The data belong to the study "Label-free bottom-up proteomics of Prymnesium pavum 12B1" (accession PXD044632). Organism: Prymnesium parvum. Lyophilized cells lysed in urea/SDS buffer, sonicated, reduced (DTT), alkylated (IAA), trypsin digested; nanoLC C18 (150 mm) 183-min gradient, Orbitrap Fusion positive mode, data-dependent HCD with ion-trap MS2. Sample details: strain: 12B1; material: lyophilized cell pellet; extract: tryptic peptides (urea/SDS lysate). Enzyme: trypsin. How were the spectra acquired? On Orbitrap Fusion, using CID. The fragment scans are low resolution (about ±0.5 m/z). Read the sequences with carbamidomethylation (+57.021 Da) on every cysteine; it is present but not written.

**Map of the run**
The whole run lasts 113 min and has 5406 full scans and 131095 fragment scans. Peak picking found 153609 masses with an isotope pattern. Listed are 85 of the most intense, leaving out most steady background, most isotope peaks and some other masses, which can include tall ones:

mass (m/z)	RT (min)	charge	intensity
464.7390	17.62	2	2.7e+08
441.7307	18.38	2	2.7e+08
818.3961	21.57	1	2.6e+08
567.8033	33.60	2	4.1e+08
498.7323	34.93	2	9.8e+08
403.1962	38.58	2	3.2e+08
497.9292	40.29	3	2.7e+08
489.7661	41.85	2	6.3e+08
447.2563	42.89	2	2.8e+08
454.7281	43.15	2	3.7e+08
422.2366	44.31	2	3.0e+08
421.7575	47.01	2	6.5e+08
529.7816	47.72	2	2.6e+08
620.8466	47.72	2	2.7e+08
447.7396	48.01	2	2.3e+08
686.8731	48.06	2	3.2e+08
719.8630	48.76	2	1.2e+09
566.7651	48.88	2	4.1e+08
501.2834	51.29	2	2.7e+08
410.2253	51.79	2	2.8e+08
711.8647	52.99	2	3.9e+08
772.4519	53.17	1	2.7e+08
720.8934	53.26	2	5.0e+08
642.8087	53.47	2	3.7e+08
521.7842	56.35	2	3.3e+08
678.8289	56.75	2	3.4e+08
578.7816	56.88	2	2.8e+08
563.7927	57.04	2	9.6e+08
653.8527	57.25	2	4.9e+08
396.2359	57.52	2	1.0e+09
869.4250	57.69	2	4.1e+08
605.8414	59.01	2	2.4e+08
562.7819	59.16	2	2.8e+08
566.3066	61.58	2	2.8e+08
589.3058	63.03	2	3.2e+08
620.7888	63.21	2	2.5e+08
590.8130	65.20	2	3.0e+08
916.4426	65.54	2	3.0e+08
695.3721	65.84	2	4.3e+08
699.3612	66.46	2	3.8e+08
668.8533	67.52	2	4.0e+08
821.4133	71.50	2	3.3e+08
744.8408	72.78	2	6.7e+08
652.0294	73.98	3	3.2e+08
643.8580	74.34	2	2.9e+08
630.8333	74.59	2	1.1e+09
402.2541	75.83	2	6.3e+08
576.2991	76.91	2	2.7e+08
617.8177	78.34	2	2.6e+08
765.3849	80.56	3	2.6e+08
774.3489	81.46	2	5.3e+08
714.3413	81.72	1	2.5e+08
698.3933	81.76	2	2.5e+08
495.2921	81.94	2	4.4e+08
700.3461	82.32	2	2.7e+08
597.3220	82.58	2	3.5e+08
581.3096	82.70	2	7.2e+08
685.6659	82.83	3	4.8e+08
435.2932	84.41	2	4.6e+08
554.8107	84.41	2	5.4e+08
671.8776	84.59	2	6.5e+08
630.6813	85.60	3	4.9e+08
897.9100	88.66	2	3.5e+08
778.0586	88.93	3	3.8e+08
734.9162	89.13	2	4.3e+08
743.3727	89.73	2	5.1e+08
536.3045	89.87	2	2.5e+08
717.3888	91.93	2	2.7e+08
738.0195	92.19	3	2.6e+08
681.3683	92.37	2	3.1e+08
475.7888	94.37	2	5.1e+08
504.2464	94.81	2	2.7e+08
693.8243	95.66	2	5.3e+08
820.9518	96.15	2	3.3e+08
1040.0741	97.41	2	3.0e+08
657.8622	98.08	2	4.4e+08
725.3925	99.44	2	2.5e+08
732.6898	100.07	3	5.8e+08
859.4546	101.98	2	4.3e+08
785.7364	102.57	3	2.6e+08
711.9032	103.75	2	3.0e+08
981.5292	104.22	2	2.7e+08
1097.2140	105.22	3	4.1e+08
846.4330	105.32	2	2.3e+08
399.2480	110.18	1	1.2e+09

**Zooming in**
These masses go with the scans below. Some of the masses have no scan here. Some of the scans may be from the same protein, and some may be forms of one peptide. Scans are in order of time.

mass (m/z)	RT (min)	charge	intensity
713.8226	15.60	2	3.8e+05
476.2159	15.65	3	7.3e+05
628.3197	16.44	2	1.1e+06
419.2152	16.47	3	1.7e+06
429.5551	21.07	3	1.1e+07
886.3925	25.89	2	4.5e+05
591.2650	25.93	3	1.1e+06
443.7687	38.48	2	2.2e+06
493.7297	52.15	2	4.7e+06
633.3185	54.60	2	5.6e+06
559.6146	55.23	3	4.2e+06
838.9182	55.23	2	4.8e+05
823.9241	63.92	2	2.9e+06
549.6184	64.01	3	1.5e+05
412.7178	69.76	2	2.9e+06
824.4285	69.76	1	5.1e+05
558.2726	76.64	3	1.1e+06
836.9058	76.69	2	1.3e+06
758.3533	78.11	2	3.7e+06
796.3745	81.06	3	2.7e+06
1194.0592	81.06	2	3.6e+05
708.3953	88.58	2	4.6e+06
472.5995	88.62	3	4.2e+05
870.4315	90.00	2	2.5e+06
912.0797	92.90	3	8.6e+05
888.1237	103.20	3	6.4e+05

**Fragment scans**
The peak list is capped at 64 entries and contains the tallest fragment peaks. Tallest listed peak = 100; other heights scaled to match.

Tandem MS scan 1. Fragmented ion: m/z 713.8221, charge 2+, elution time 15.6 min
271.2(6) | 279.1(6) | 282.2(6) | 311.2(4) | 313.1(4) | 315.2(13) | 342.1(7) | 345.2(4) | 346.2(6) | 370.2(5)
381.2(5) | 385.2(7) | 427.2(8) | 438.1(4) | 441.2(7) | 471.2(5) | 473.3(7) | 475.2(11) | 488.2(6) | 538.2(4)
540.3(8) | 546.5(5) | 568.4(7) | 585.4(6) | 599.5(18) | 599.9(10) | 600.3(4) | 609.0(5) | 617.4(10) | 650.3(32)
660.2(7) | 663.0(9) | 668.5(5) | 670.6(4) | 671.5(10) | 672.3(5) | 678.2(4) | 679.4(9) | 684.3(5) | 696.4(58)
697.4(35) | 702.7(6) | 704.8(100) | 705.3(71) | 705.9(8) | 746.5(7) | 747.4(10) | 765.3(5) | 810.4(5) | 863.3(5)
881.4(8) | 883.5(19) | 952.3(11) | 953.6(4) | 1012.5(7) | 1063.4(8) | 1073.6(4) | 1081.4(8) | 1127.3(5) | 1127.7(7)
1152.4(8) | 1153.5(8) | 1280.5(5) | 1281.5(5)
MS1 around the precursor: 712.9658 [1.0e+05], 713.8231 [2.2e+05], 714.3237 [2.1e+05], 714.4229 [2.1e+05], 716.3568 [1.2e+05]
ID: EVADEHEAAEAQK [confident, 99%]
Ion assignments: 282.2 -> b3-H2O, 346.2 -> y3, 475.2 -> y4, 546.5 -> y5, 599.9 -> y11 2+, 617.4 -> y6, 704.8 -> parent-H2O 2+, 746.5 -> y7, 810.4 -> b7, 863.3 -> b8-H2O, 881.4 -> b8, 883.5 -> y8, 952.3 -> b9, 1012.5 -> y9, 1063.4 -> b10-H2O, 1081.4 -> b10, 1127.7 -> y10, 1152.4 -> b11

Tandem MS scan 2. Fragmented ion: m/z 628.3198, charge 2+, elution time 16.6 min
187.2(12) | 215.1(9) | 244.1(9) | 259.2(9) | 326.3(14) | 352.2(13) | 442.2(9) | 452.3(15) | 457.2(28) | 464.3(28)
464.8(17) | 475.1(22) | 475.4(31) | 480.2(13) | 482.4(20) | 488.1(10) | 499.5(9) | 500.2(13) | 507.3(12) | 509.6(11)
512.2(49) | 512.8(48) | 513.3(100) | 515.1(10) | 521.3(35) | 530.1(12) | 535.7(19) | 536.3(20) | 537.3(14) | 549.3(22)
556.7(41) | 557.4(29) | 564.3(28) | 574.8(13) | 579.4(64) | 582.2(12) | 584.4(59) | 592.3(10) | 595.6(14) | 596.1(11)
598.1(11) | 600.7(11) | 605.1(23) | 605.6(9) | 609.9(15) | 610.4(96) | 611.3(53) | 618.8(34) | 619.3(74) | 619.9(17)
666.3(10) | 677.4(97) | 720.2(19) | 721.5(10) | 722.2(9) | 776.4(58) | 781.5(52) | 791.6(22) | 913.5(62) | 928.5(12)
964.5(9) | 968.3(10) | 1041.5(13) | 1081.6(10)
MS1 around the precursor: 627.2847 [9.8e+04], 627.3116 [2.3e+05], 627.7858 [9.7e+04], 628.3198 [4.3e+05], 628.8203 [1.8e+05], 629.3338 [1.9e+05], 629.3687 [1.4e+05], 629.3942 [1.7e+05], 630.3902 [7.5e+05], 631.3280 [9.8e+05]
ID: TLQHVSDQATR [confident, 99%]
Ion assignments: 187.2 -> a2, 215.1 -> b2, 259.2 -> y2-NH3, 326.3 -> b3-NH3, 452.3 -> a4, 475.4 -> y4, 521.3 -> y9 2+, 579.4 -> b5, 619.3 -> parent-H2O 2+, 677.4 -> y6, 776.4 -> y7, 781.5 -> b7, 913.5 -> y8, 1041.5 -> y9, 1081.6 -> b10

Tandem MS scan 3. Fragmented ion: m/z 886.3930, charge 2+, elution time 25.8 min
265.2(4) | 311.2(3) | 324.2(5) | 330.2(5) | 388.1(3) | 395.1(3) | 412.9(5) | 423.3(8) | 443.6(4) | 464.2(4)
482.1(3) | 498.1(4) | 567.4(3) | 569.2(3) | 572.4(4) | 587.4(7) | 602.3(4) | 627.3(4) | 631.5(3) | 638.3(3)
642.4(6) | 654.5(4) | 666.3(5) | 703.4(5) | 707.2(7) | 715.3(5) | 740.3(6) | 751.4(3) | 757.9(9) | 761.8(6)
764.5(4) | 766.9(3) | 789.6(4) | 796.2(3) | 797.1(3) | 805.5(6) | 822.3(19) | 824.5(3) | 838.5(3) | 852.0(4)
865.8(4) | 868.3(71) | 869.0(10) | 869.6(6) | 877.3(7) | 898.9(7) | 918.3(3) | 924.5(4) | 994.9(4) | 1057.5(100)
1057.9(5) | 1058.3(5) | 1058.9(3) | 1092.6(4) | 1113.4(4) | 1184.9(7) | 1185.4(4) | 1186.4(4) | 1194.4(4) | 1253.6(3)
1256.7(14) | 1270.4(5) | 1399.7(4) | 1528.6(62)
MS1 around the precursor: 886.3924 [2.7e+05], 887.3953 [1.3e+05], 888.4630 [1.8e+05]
ID: GAEEEAKPAEEEEEPK [confident, 99%]
Ion assignments: 498.1 -> b5-H2O, 569.2 -> b6-H2O, 587.4 -> b6, 631.5 -> y5, 715.3 -> b7, 757.9 -> y13 2+, 822.3 -> y14 2+, 1057.5 -> y9, 1253.6 -> b12-NH3, 1256.7 -> y11, 1399.7 -> b13, 1528.6 -> b14

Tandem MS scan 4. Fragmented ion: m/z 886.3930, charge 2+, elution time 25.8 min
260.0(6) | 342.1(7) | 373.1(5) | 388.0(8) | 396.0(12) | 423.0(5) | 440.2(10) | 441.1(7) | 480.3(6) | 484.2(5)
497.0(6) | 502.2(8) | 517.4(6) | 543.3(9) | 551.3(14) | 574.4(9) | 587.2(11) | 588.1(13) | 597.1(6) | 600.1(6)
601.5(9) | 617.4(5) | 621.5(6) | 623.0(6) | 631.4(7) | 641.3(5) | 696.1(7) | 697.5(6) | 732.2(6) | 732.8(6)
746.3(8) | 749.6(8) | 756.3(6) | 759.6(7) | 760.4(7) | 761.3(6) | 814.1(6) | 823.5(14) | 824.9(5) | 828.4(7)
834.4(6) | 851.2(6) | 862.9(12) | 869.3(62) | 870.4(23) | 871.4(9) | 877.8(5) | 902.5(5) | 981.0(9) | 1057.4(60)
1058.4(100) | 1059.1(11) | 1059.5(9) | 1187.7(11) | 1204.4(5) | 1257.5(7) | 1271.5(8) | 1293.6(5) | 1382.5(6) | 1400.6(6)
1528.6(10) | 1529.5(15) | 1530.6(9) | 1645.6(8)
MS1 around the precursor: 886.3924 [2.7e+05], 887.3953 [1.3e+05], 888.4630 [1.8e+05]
Same precursor as scan 3 and at about the same time. Shared peaks include scan 3's b6, b14, y5 and y9.
ID: GAEEEAKPAEEEEEPK [confident, 99%]
Ion assignments: 373.1 -> y3, 484.2 -> y4-H2O, 502.2 -> y4, 587.2 -> b6, 631.4 -> y5, 697.5 -> b7-H2O, 1057.4 -> y9, 1382.5 -> b13-NH3, 1528.6 -> b14

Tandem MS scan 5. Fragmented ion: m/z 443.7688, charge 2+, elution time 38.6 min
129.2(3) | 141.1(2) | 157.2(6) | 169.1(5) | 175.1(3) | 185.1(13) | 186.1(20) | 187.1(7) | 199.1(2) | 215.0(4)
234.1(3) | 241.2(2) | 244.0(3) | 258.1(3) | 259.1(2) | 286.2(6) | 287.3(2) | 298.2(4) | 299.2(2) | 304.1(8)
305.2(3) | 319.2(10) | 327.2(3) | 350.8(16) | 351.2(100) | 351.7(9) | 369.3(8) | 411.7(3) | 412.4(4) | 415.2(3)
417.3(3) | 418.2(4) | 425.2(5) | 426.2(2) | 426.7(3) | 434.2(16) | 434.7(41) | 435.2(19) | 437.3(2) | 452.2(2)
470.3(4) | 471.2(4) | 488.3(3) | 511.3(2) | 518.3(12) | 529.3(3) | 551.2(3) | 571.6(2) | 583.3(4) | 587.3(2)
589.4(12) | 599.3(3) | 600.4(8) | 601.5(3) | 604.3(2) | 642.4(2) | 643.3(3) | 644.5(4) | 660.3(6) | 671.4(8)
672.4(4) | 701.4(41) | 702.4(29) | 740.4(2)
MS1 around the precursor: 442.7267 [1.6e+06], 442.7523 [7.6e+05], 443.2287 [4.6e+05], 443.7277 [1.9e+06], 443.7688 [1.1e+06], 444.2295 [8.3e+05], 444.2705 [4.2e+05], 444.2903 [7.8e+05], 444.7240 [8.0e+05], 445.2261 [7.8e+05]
ID: LALAAAAASK [confident, 99%]
Ion assignments: 129.2 -> y1-H2O, 157.2 -> a2, 185.1 -> b2, 234.1 -> y2, 298.2 -> b3, 305.2 -> y3, 351.2 -> b4-H2O, 369.3 -> b4, 434.7 -> parent-H2O 2+, 511.3 -> b6, 518.3 -> y6, 589.4 -> y7, 702.4 -> y8, 740.4 -> b9

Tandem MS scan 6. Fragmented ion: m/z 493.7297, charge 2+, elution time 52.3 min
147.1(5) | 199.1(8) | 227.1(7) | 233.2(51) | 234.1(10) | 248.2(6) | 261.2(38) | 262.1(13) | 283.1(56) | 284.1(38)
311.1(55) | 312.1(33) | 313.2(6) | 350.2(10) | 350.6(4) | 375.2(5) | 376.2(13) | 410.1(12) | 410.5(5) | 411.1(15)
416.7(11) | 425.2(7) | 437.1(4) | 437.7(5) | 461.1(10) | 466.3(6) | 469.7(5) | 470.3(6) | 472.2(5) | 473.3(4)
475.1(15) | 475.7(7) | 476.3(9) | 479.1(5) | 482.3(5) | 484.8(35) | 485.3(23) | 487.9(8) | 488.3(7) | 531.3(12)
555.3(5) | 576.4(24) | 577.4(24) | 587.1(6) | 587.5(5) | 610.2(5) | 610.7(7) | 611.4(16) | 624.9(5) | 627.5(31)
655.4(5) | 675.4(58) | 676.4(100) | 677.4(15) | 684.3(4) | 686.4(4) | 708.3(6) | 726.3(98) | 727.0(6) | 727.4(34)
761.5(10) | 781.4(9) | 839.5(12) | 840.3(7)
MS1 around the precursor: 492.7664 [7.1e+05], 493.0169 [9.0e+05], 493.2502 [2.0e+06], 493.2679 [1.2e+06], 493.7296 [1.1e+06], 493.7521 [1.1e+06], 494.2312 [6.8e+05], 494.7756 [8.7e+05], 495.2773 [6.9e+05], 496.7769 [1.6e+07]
ID: FLDGESYR [probable, 90%]
Ion assignments: 233.2 -> a2, 261.2 -> b2, 376.2 -> b3, 425.2 -> y3, 484.8 -> parent-H2O 2+, 611.4 -> y5, 708.3 -> y6-H2O, 726.3 -> y6, 839.5 -> y7, 840.3 -> y7 13C

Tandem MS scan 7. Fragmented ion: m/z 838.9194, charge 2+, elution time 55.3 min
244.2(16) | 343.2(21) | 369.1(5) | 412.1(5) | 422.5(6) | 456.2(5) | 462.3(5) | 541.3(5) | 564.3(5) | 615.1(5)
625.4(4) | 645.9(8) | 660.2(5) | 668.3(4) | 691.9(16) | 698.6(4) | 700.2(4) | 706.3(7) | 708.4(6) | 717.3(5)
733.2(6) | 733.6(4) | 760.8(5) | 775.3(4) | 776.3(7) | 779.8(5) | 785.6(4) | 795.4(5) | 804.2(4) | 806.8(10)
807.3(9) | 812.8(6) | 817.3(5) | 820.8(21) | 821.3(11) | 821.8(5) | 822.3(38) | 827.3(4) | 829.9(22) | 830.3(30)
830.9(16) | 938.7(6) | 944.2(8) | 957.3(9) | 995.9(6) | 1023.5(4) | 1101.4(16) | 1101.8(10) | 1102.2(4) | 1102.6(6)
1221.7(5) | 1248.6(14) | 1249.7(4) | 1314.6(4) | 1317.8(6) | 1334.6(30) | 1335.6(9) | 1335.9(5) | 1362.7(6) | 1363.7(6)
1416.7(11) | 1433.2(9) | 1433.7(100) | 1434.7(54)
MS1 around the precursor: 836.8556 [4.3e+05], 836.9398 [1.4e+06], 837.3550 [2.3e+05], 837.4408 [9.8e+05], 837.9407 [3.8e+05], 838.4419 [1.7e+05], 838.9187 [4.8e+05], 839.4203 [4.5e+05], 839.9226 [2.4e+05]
ID: VGSANFGSSHNYIVPK [confident, 99%]
Ion assignments: 244.2 -> y2 or b3, 343.2 -> y3, 412.1 -> b5-NH3, 456.2 -> y4, 615.1 -> b7-H2O, 733.2 -> y6, 760.8 -> y14 2+, 807.3 -> b9, 830.3 -> parent-H2O 2+, 944.2 -> b10, 957.3 -> y8, 1101.4 -> y10, 1248.6 -> y11, 1249.7 -> y11 13C, 1334.6 -> b13, 1335.6 -> b13 13C, 1362.7 -> y12, 1363.7 -> y12 13C, 1416.7 -> b14-NH3 or y13-NH3, 1433.7 -> y13, 1434.7 -> y13 13C

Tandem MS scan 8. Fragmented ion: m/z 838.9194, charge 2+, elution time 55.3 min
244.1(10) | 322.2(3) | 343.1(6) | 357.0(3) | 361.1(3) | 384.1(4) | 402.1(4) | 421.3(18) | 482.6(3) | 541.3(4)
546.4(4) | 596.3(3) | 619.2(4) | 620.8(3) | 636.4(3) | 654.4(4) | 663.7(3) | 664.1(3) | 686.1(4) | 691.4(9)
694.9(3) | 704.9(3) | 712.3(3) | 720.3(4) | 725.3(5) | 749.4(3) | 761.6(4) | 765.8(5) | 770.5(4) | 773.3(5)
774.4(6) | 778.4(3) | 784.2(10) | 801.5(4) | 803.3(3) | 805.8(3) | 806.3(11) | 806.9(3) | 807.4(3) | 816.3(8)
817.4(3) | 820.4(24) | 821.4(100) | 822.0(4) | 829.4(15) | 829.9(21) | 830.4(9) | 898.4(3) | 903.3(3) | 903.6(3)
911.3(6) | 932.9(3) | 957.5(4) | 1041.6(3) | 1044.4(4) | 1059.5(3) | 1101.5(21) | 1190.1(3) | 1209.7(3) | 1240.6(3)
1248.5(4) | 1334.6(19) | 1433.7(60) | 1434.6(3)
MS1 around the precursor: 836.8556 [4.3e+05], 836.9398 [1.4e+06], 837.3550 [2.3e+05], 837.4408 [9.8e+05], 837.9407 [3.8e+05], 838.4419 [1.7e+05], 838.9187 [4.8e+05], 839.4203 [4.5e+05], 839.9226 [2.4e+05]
Same precursor as scan 7 and at about the same time. The peaks in common include that scan's b9, b13, y3, y8, y10 and y13.
ID: VGSANFGSSHNYIVPK [probable, 85%]; alternatively VGASNFGSSHNYIVPK [unlikely, 15%]
The order of two neighbouring residues is in doubt.
Ion assignments (best match): 244.1 -> b3 or y2, 343.1 -> y3, 619.2 -> y5, 720.3 -> b8, 807.4 -> b9, 829.9 -> parent-H2O 2+, 957.5 -> y8, 1101.5 -> y10, 1334.6 -> b13, 1433.7 -> y13, 1434.6 -> y13 13C

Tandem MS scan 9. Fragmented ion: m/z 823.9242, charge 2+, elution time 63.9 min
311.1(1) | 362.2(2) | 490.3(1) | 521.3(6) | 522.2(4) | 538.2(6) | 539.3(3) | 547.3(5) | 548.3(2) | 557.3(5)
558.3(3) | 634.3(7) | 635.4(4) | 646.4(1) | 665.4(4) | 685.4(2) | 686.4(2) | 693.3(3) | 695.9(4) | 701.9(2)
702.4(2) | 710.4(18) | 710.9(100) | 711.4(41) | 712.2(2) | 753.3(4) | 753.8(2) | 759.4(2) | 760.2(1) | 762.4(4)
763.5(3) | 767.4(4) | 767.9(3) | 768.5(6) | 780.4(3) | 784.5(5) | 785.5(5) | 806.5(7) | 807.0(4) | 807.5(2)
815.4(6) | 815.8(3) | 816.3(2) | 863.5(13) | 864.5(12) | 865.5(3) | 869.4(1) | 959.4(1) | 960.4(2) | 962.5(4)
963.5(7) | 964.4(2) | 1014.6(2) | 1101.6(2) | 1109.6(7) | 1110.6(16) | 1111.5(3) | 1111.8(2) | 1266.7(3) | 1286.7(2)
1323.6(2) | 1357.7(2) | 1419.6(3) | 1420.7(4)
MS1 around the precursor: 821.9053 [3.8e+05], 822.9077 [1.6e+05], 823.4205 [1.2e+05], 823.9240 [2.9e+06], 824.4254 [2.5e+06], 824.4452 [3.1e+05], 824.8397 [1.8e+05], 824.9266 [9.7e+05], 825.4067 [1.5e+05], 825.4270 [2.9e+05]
ID: LNPGGVFVTQSGQAGSK [confident, 99%]
Ion assignments: 362.2 -> y4, 490.3 -> y5, 521.3 -> b6-NH3, 538.2 -> b6, 547.3 -> y6, 634.3 -> y7, 685.4 -> b7, 710.4 -> y15 2+, 762.4 -> y8, 784.5 -> b8, 863.5 -> y9, 962.5 -> y10, 1109.6 -> y11, 1419.6 -> y15

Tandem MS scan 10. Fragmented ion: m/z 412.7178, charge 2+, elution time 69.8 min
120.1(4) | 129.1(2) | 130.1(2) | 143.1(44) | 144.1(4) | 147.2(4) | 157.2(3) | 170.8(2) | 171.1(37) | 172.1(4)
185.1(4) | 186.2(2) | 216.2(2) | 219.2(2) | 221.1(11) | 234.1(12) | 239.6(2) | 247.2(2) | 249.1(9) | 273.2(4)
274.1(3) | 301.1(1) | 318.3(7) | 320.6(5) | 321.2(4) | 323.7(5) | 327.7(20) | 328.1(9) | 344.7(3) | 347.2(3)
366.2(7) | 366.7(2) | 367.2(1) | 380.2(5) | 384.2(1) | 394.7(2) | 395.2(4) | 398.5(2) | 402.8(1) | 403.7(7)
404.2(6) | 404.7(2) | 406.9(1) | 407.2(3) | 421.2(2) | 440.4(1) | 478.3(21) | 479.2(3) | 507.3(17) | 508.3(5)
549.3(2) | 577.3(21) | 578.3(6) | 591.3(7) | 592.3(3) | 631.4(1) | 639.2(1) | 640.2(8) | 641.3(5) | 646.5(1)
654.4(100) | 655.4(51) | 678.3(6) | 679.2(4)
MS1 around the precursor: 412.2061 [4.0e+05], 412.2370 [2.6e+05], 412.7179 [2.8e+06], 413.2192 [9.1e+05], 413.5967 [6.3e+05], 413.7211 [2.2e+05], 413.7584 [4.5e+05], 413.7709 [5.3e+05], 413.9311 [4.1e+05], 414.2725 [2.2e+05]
ID: GLFCLSK [confident, 99%]
Ion assignments: 120.1 -> imm F, 130.1 -> y1-NH3, 143.1 -> a2, 147.2 -> y1, 171.1 -> b2, 216.2 -> y2-H2O, 234.1 -> y2, 318.3 -> b3, 327.7 -> y5 2+, 347.2 -> y3, 478.3 -> b4, 479.2 -> b4 13C, 507.3 -> y4, 508.3 -> y4 13C, 591.3 -> b5, 592.3 -> b5 13C, 654.4 -> y5, 655.4 -> y5 13C, 678.3 -> b6

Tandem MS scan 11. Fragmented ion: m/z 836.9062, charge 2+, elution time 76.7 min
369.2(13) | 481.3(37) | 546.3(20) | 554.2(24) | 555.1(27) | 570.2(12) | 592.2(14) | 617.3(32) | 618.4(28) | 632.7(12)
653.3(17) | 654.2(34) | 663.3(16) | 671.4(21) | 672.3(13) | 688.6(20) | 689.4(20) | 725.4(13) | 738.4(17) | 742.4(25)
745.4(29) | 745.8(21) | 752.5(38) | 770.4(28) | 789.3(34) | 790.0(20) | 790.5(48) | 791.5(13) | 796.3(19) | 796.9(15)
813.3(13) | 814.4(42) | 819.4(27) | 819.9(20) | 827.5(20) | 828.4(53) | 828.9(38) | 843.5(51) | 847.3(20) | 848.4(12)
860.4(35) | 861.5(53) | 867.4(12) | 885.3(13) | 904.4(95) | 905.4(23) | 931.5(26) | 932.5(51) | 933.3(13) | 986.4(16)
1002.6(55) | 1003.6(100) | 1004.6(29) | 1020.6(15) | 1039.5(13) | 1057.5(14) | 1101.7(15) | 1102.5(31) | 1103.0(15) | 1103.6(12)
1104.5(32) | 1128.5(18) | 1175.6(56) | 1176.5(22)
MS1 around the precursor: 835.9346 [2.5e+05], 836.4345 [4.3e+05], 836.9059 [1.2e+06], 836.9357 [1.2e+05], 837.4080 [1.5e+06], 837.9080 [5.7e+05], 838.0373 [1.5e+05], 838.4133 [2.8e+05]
ID: EAADNAVAAATAAAQEAK [probable, 90%]
Ion assignments: 369.2 -> b4-H2O, 546.3 -> y5, 554.2 -> b6-H2O, 555.1 -> b6-NH3, 617.3 -> y6, 653.3 -> b7-H2O, 654.2 -> b7-NH3, 671.4 -> b7, 688.6 -> y7, 725.4 -> b8-NH3, 742.4 -> b8, 789.3 -> y8, 796.3 -> b9-NH3, 813.3 -> b9, 860.4 -> y9, 867.4 -> b10-NH3, 931.5 -> y10, 1002.6 -> y11, 1039.5 -> b12-NH3, 1101.7 -> y12

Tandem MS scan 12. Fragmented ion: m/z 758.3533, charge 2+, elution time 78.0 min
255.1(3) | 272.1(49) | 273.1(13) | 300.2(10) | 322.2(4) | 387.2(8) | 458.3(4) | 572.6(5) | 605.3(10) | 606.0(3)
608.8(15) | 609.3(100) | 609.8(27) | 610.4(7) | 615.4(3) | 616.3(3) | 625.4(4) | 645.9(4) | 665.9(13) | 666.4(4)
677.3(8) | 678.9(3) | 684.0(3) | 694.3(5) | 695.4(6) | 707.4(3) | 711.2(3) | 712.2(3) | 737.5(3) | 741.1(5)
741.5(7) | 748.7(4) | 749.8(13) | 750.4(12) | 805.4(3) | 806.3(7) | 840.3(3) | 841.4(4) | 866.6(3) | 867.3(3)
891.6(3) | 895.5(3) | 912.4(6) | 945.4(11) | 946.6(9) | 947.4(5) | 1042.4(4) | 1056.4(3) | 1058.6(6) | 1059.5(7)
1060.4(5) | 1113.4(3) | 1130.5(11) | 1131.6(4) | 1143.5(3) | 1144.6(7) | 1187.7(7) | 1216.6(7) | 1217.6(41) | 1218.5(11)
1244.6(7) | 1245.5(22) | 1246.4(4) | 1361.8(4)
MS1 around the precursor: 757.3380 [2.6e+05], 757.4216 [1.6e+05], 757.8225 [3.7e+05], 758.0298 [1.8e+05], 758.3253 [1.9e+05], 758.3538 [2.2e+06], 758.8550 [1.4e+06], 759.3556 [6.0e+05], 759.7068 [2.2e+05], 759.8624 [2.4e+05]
ID: DALPENAEAFADPR [confident, 99%]
Ion assignments: 255.1 -> y2-NH3, 272.1 -> a3 or y2, 300.2 -> b3, 387.2 -> y3, 458.3 -> y4, 605.3 -> y5, 609.3 -> y11 2+, 694.3 -> b7-NH3, 711.2 -> b7, 805.4 -> y7, 840.3 -> b8, 1058.6 -> b10, 1244.6 -> b12

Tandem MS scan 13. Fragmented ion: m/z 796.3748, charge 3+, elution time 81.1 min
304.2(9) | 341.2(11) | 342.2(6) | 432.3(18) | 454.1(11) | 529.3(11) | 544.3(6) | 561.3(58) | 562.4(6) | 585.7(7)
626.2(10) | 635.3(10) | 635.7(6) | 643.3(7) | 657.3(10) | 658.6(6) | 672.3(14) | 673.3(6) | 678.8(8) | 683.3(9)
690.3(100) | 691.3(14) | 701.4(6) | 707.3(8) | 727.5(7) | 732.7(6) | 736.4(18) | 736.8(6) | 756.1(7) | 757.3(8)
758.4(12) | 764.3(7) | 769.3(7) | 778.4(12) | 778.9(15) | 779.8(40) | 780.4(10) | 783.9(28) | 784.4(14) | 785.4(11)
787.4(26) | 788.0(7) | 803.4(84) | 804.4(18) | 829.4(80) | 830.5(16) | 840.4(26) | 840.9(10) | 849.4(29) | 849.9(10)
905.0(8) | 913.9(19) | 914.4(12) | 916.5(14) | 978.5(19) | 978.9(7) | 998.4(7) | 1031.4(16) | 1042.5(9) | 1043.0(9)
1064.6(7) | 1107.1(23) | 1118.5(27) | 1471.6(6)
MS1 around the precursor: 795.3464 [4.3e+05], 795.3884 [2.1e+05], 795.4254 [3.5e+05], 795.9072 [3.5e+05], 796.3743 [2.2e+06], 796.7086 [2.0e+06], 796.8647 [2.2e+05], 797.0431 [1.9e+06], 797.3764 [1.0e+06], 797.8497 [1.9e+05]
ID: KAEQEATAPEDVSDIIEEQER [confident, 99%]
Ion assignments: 304.2 -> y2, 432.3 -> y3, 561.3 -> y4, 562.4 -> y4 13C, 585.7 -> b11 2+, 626.2 -> b12-H2O 2+, 635.3 -> b12 2+, 657.3 -> b6, 672.3 -> y5-H2O, 678.8 -> b13 2+, 690.3 -> y5, 691.3 -> y5 13C, 727.5 -> b14-H2O 2+, 736.4 -> b14 2+, 758.4 -> b7, 779.8 -> y13 2+, 783.9 -> b15-H2O 2+, 803.4 -> y6, 804.4 -> y6 13C, 829.4 -> b8, 830.5 -> b8 13C, 840.4 -> b16-H2O 2+, 849.4 -> b16 2+, 905.0 -> b17-H2O 2+, 913.9 -> b17 2+, 916.5 -> y7, 978.5 -> b18 2+, 1031.4 -> y8, 1042.5 -> b19 2+, 1107.1 -> b20 2+, 1118.5 -> y9, 1471.6 -> b14

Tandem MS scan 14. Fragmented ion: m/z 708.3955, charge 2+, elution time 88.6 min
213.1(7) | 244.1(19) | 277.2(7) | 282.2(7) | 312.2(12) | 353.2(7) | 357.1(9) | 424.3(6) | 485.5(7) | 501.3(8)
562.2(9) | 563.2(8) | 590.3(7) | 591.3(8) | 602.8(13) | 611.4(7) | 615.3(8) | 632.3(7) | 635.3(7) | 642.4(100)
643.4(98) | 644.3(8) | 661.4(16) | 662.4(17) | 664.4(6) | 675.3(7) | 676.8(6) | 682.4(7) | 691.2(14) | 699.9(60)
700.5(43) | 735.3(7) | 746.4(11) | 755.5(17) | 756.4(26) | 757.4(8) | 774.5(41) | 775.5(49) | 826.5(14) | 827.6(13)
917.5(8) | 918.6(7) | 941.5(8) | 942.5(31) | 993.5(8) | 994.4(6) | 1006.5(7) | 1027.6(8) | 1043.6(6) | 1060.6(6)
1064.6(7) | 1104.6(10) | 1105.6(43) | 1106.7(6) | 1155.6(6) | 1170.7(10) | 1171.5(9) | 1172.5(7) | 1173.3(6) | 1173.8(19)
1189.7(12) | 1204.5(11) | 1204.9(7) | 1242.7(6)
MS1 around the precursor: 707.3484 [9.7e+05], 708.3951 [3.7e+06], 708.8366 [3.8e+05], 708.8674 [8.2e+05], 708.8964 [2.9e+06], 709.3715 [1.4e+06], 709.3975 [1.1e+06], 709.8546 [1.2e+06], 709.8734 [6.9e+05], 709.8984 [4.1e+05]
ID: LVVYDALPEAVAR [confident, 99%]
Ion assignments: 213.1 -> b2, 312.2 -> b3, 590.3 -> b5, 642.4 -> y6, 661.4 -> b6, 755.5 -> y7, 756.4 -> b7-H2O, 757.4 -> b7-H2O 13C, 774.5 -> b7, 826.5 -> y8, 941.5 -> y9, 1043.6 -> a10, 1104.6 -> y10, 1170.7 -> b11

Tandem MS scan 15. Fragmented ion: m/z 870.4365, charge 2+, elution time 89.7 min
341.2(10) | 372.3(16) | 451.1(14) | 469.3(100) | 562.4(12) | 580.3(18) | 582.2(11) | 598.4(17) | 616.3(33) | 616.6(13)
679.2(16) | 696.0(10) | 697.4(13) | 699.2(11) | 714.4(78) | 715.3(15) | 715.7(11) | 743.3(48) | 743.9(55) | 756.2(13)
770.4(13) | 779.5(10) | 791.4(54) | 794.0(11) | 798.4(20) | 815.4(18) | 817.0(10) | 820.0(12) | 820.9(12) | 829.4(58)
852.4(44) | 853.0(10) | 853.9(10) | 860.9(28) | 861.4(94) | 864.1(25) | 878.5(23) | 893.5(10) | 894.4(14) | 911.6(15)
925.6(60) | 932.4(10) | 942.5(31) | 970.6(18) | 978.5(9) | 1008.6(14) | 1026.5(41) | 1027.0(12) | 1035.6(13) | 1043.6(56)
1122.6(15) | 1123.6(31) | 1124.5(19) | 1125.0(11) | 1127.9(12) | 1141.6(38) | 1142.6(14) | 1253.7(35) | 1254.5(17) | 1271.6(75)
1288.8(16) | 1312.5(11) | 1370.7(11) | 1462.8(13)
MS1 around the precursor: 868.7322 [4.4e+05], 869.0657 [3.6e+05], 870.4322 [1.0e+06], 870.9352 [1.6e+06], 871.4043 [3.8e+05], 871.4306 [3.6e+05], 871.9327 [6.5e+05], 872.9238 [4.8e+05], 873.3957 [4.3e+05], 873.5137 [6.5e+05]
ID: TGPGGVEVTLDPAELER [confident, 99%]
Ion assignments: 469.3 -> b6, 580.3 -> b7-H2O, 598.4 -> b7, 697.4 -> b8, 714.4 -> y6, 715.3 -> y6 13C, 743.3 -> y14 2+, 770.4 -> a9, 791.4 -> y15 2+, 798.4 -> b9, 820.0 -> y16 2+, 829.4 -> y7, 861.4 -> parent-H2O 2+, 893.5 -> b10-H2O, 911.6 -> b10, 942.5 -> y8, 1008.6 -> b11-H2O, 1026.5 -> b11, 1043.6 -> y9, 1123.6 -> b12, 1124.5 -> b12 13C, 1142.6 -> y10, 1271.6 -> y11, 1370.7 -> y12

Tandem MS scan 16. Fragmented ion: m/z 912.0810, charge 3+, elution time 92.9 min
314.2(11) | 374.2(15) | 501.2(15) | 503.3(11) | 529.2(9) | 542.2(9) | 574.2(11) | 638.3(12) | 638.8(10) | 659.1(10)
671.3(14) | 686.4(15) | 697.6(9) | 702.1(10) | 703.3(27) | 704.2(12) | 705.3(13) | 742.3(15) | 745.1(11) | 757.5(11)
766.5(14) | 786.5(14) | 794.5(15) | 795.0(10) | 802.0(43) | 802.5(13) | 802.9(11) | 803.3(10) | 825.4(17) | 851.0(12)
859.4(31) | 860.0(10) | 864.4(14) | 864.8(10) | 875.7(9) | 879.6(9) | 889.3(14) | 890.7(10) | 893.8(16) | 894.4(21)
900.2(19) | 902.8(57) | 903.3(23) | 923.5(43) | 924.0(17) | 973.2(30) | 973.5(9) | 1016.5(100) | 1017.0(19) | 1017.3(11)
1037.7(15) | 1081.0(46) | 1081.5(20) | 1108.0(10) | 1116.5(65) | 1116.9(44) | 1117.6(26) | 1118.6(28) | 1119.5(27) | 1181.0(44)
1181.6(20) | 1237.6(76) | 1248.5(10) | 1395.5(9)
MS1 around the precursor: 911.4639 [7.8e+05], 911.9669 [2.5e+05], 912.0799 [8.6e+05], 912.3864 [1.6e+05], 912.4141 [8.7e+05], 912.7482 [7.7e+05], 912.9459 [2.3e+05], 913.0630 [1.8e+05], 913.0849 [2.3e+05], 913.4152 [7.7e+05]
ID: MELEAESVQDAQQALQDREEQMR [confident, 99%]
Ion assignments: 374.2 -> b3, 503.3 -> b4, 574.2 -> b5, 638.3 -> y10 2+, 703.3 -> b6, 704.2 -> b6 13C, 766.5 -> y12 2+, 802.0 -> y13 2+, 859.4 -> y14 2+, 889.3 -> b8, 923.5 -> y15 2+, 973.2 -> y16 2+, 1016.5 -> y17 2+, 1081.0 -> y18 2+, 1116.5 -> y19 2+, 1181.0 -> y20 2+, 1237.6 -> y21 2+

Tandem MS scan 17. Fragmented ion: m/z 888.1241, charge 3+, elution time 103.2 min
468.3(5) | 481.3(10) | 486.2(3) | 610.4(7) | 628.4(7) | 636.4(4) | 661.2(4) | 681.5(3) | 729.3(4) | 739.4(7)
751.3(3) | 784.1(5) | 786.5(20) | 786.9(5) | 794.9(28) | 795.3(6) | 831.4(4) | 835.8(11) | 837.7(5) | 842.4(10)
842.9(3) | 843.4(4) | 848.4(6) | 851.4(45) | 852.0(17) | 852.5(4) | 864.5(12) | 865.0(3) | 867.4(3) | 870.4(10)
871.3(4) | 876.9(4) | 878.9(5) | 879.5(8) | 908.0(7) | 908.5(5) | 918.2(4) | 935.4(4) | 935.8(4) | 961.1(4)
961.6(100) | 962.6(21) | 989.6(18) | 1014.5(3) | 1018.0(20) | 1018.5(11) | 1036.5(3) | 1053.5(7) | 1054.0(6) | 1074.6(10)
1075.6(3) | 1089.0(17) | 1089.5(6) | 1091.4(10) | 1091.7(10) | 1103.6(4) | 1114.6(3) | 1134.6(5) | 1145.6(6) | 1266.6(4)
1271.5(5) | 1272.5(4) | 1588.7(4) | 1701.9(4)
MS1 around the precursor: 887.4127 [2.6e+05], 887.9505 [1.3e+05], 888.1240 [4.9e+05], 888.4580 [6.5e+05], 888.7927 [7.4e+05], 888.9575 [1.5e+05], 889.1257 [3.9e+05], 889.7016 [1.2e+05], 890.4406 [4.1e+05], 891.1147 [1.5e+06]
ID: GIESVAAGYSRPEAEALPLDIQFTK [confident, 99%]
Ion assignments: 481.3 -> y8 2+, 486.2 -> b5, 610.4 -> b7-H2O, 628.4 -> b7, 636.4 -> y5, 751.3 -> y6, 786.5 -> y14 2+, 794.9 -> b16 2+, 842.4 -> b17-H2O 2+, 848.4 -> b9, 851.4 -> b17 2+, 864.5 -> y7, 908.0 -> y16 2+, 935.4 -> b10, 961.6 -> y8, 962.6 -> y8 13C, 989.6 -> y17 2+, 1018.0 -> y18 2+, 1053.5 -> y19 2+, 1074.6 -> y9, 1075.6 -> y9 13C, 1089.0 -> y20 2+, 1091.7 -> b11, 1134.6 -> b22 2+, 1145.6 -> y10, 1588.7 -> b16, 1701.9 -> b17

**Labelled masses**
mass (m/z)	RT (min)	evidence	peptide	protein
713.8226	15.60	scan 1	EVADEHEAAEAQK	PH domain-containing protein (A0AB34JIN8)
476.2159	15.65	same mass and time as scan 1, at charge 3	EVADEHEAAEAQK	PH domain-containing protein (A0AB34JIN8)
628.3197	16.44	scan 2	TLQHVSDQATR	PH domain-containing protein (A0AB34JIN8)
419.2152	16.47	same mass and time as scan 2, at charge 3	TLQHVSDQATR	PH domain-containing protein (A0AB34JIN8)
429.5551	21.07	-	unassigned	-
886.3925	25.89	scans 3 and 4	GAEEEAKPAEEEEEPK	PSP proline-rich domain-containing protein (A0AB34JI11)
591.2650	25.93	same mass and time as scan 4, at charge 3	GAEEEAKPAEEEEEPK	PSP proline-rich domain-containing protein (A0AB34JI11)
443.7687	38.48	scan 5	LALAAAAASK	3-hydroxyisobutyrate dehydrogenase (A0AB34JP71)
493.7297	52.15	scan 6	FLDGESYR	thermospermine synthase (A0AB34JAM2)
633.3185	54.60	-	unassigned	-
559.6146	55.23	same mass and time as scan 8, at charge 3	VGSANFGSSHNYIVPK	PSP proline-rich domain-containing protein (A0AB34JI11)
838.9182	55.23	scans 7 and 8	VGSANFGSSHNYIVPK	PSP proline-rich domain-containing protein (A0AB34JI11)
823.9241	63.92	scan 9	LNPGGVFVTQSGQAGSK	thermospermine synthase (A0AB34JAM2)
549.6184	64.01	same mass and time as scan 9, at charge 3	LNPGGVFVTQSGQAGSK	thermospermine synthase (A0AB34JAM2)
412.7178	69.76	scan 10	GLFCLSK	thermospermine synthase (A0AB34JAM2)
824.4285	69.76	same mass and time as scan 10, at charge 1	GLFCLSK	thermospermine synthase (A0AB34JAM2)
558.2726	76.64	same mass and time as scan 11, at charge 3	EAADNAVAAATAAAQEAK	PH domain-containing protein (A0AB34JIN8)
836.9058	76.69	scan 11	EAADNAVAAATAAAQEAK	PH domain-containing protein (A0AB34JIN8)
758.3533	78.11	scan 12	DALPENAEAFADPR	thermospermine synthase (A0AB34JAM2)
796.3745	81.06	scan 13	KAEQEATAPEDVSDIIEEQER	PSP proline-rich domain-containing protein (A0AB34JI11)
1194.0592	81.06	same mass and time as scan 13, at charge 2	KAEQEATAPEDVSDIIEEQER	PSP proline-rich domain-containing protein (A0AB34JI11)
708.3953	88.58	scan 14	LVVYDALPEAVAR	3-hydroxyisobutyrate dehydrogenase (A0AB34JP71)
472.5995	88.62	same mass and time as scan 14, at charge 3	LVVYDALPEAVAR	3-hydroxyisobutyrate dehydrogenase (A0AB34JP71)
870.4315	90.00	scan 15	TGPGGVEVTLDPAELER	PSP proline-rich domain-containing protein (A0AB34JI11)
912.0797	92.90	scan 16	MELEAESVQDAQQALQDREEQMR	PH domain-containing protein (A0AB34JIN8)
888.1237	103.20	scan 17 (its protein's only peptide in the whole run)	GIESVAAGYSRPEAEALPLDIQFTK	CDK5 regulatory subunit-associated protein 3 (A0AB34KBR9) (rests on one peptide)

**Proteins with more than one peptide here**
- Scans 1, 2, 11 and 16: 4 peptides of PH domain-containing protein (AB1Y20_022152, A0AB34JIN8). These scans cover residues 200-222, 246-258, 323-333 and 345-362 of its 435 residues.
- Scans 3, 4, 7, 8, 13 and 15: 4 peptides of PSP proline-rich domain-containing protein (AB1Y20_021973, A0AB34JI11). These scans cover residues 110-125, 483-498, 504-520 and 535-555 of its 576 residues.
- Scans 5 and 14: 2 peptides of 3-hydroxyisobutyrate dehydrogenase (AB1Y20_018599, A0AB34JP71). These scans cover residues 26-38 and 266-275 of its 317 residues.
- Scans 6, 9, 10 and 12: 4 peptides of thermospermine synthase (AB1Y20_002426, A0AB34JAM2). These scans cover residues 117-130, 180-196 and 264-278 of its 311 residues.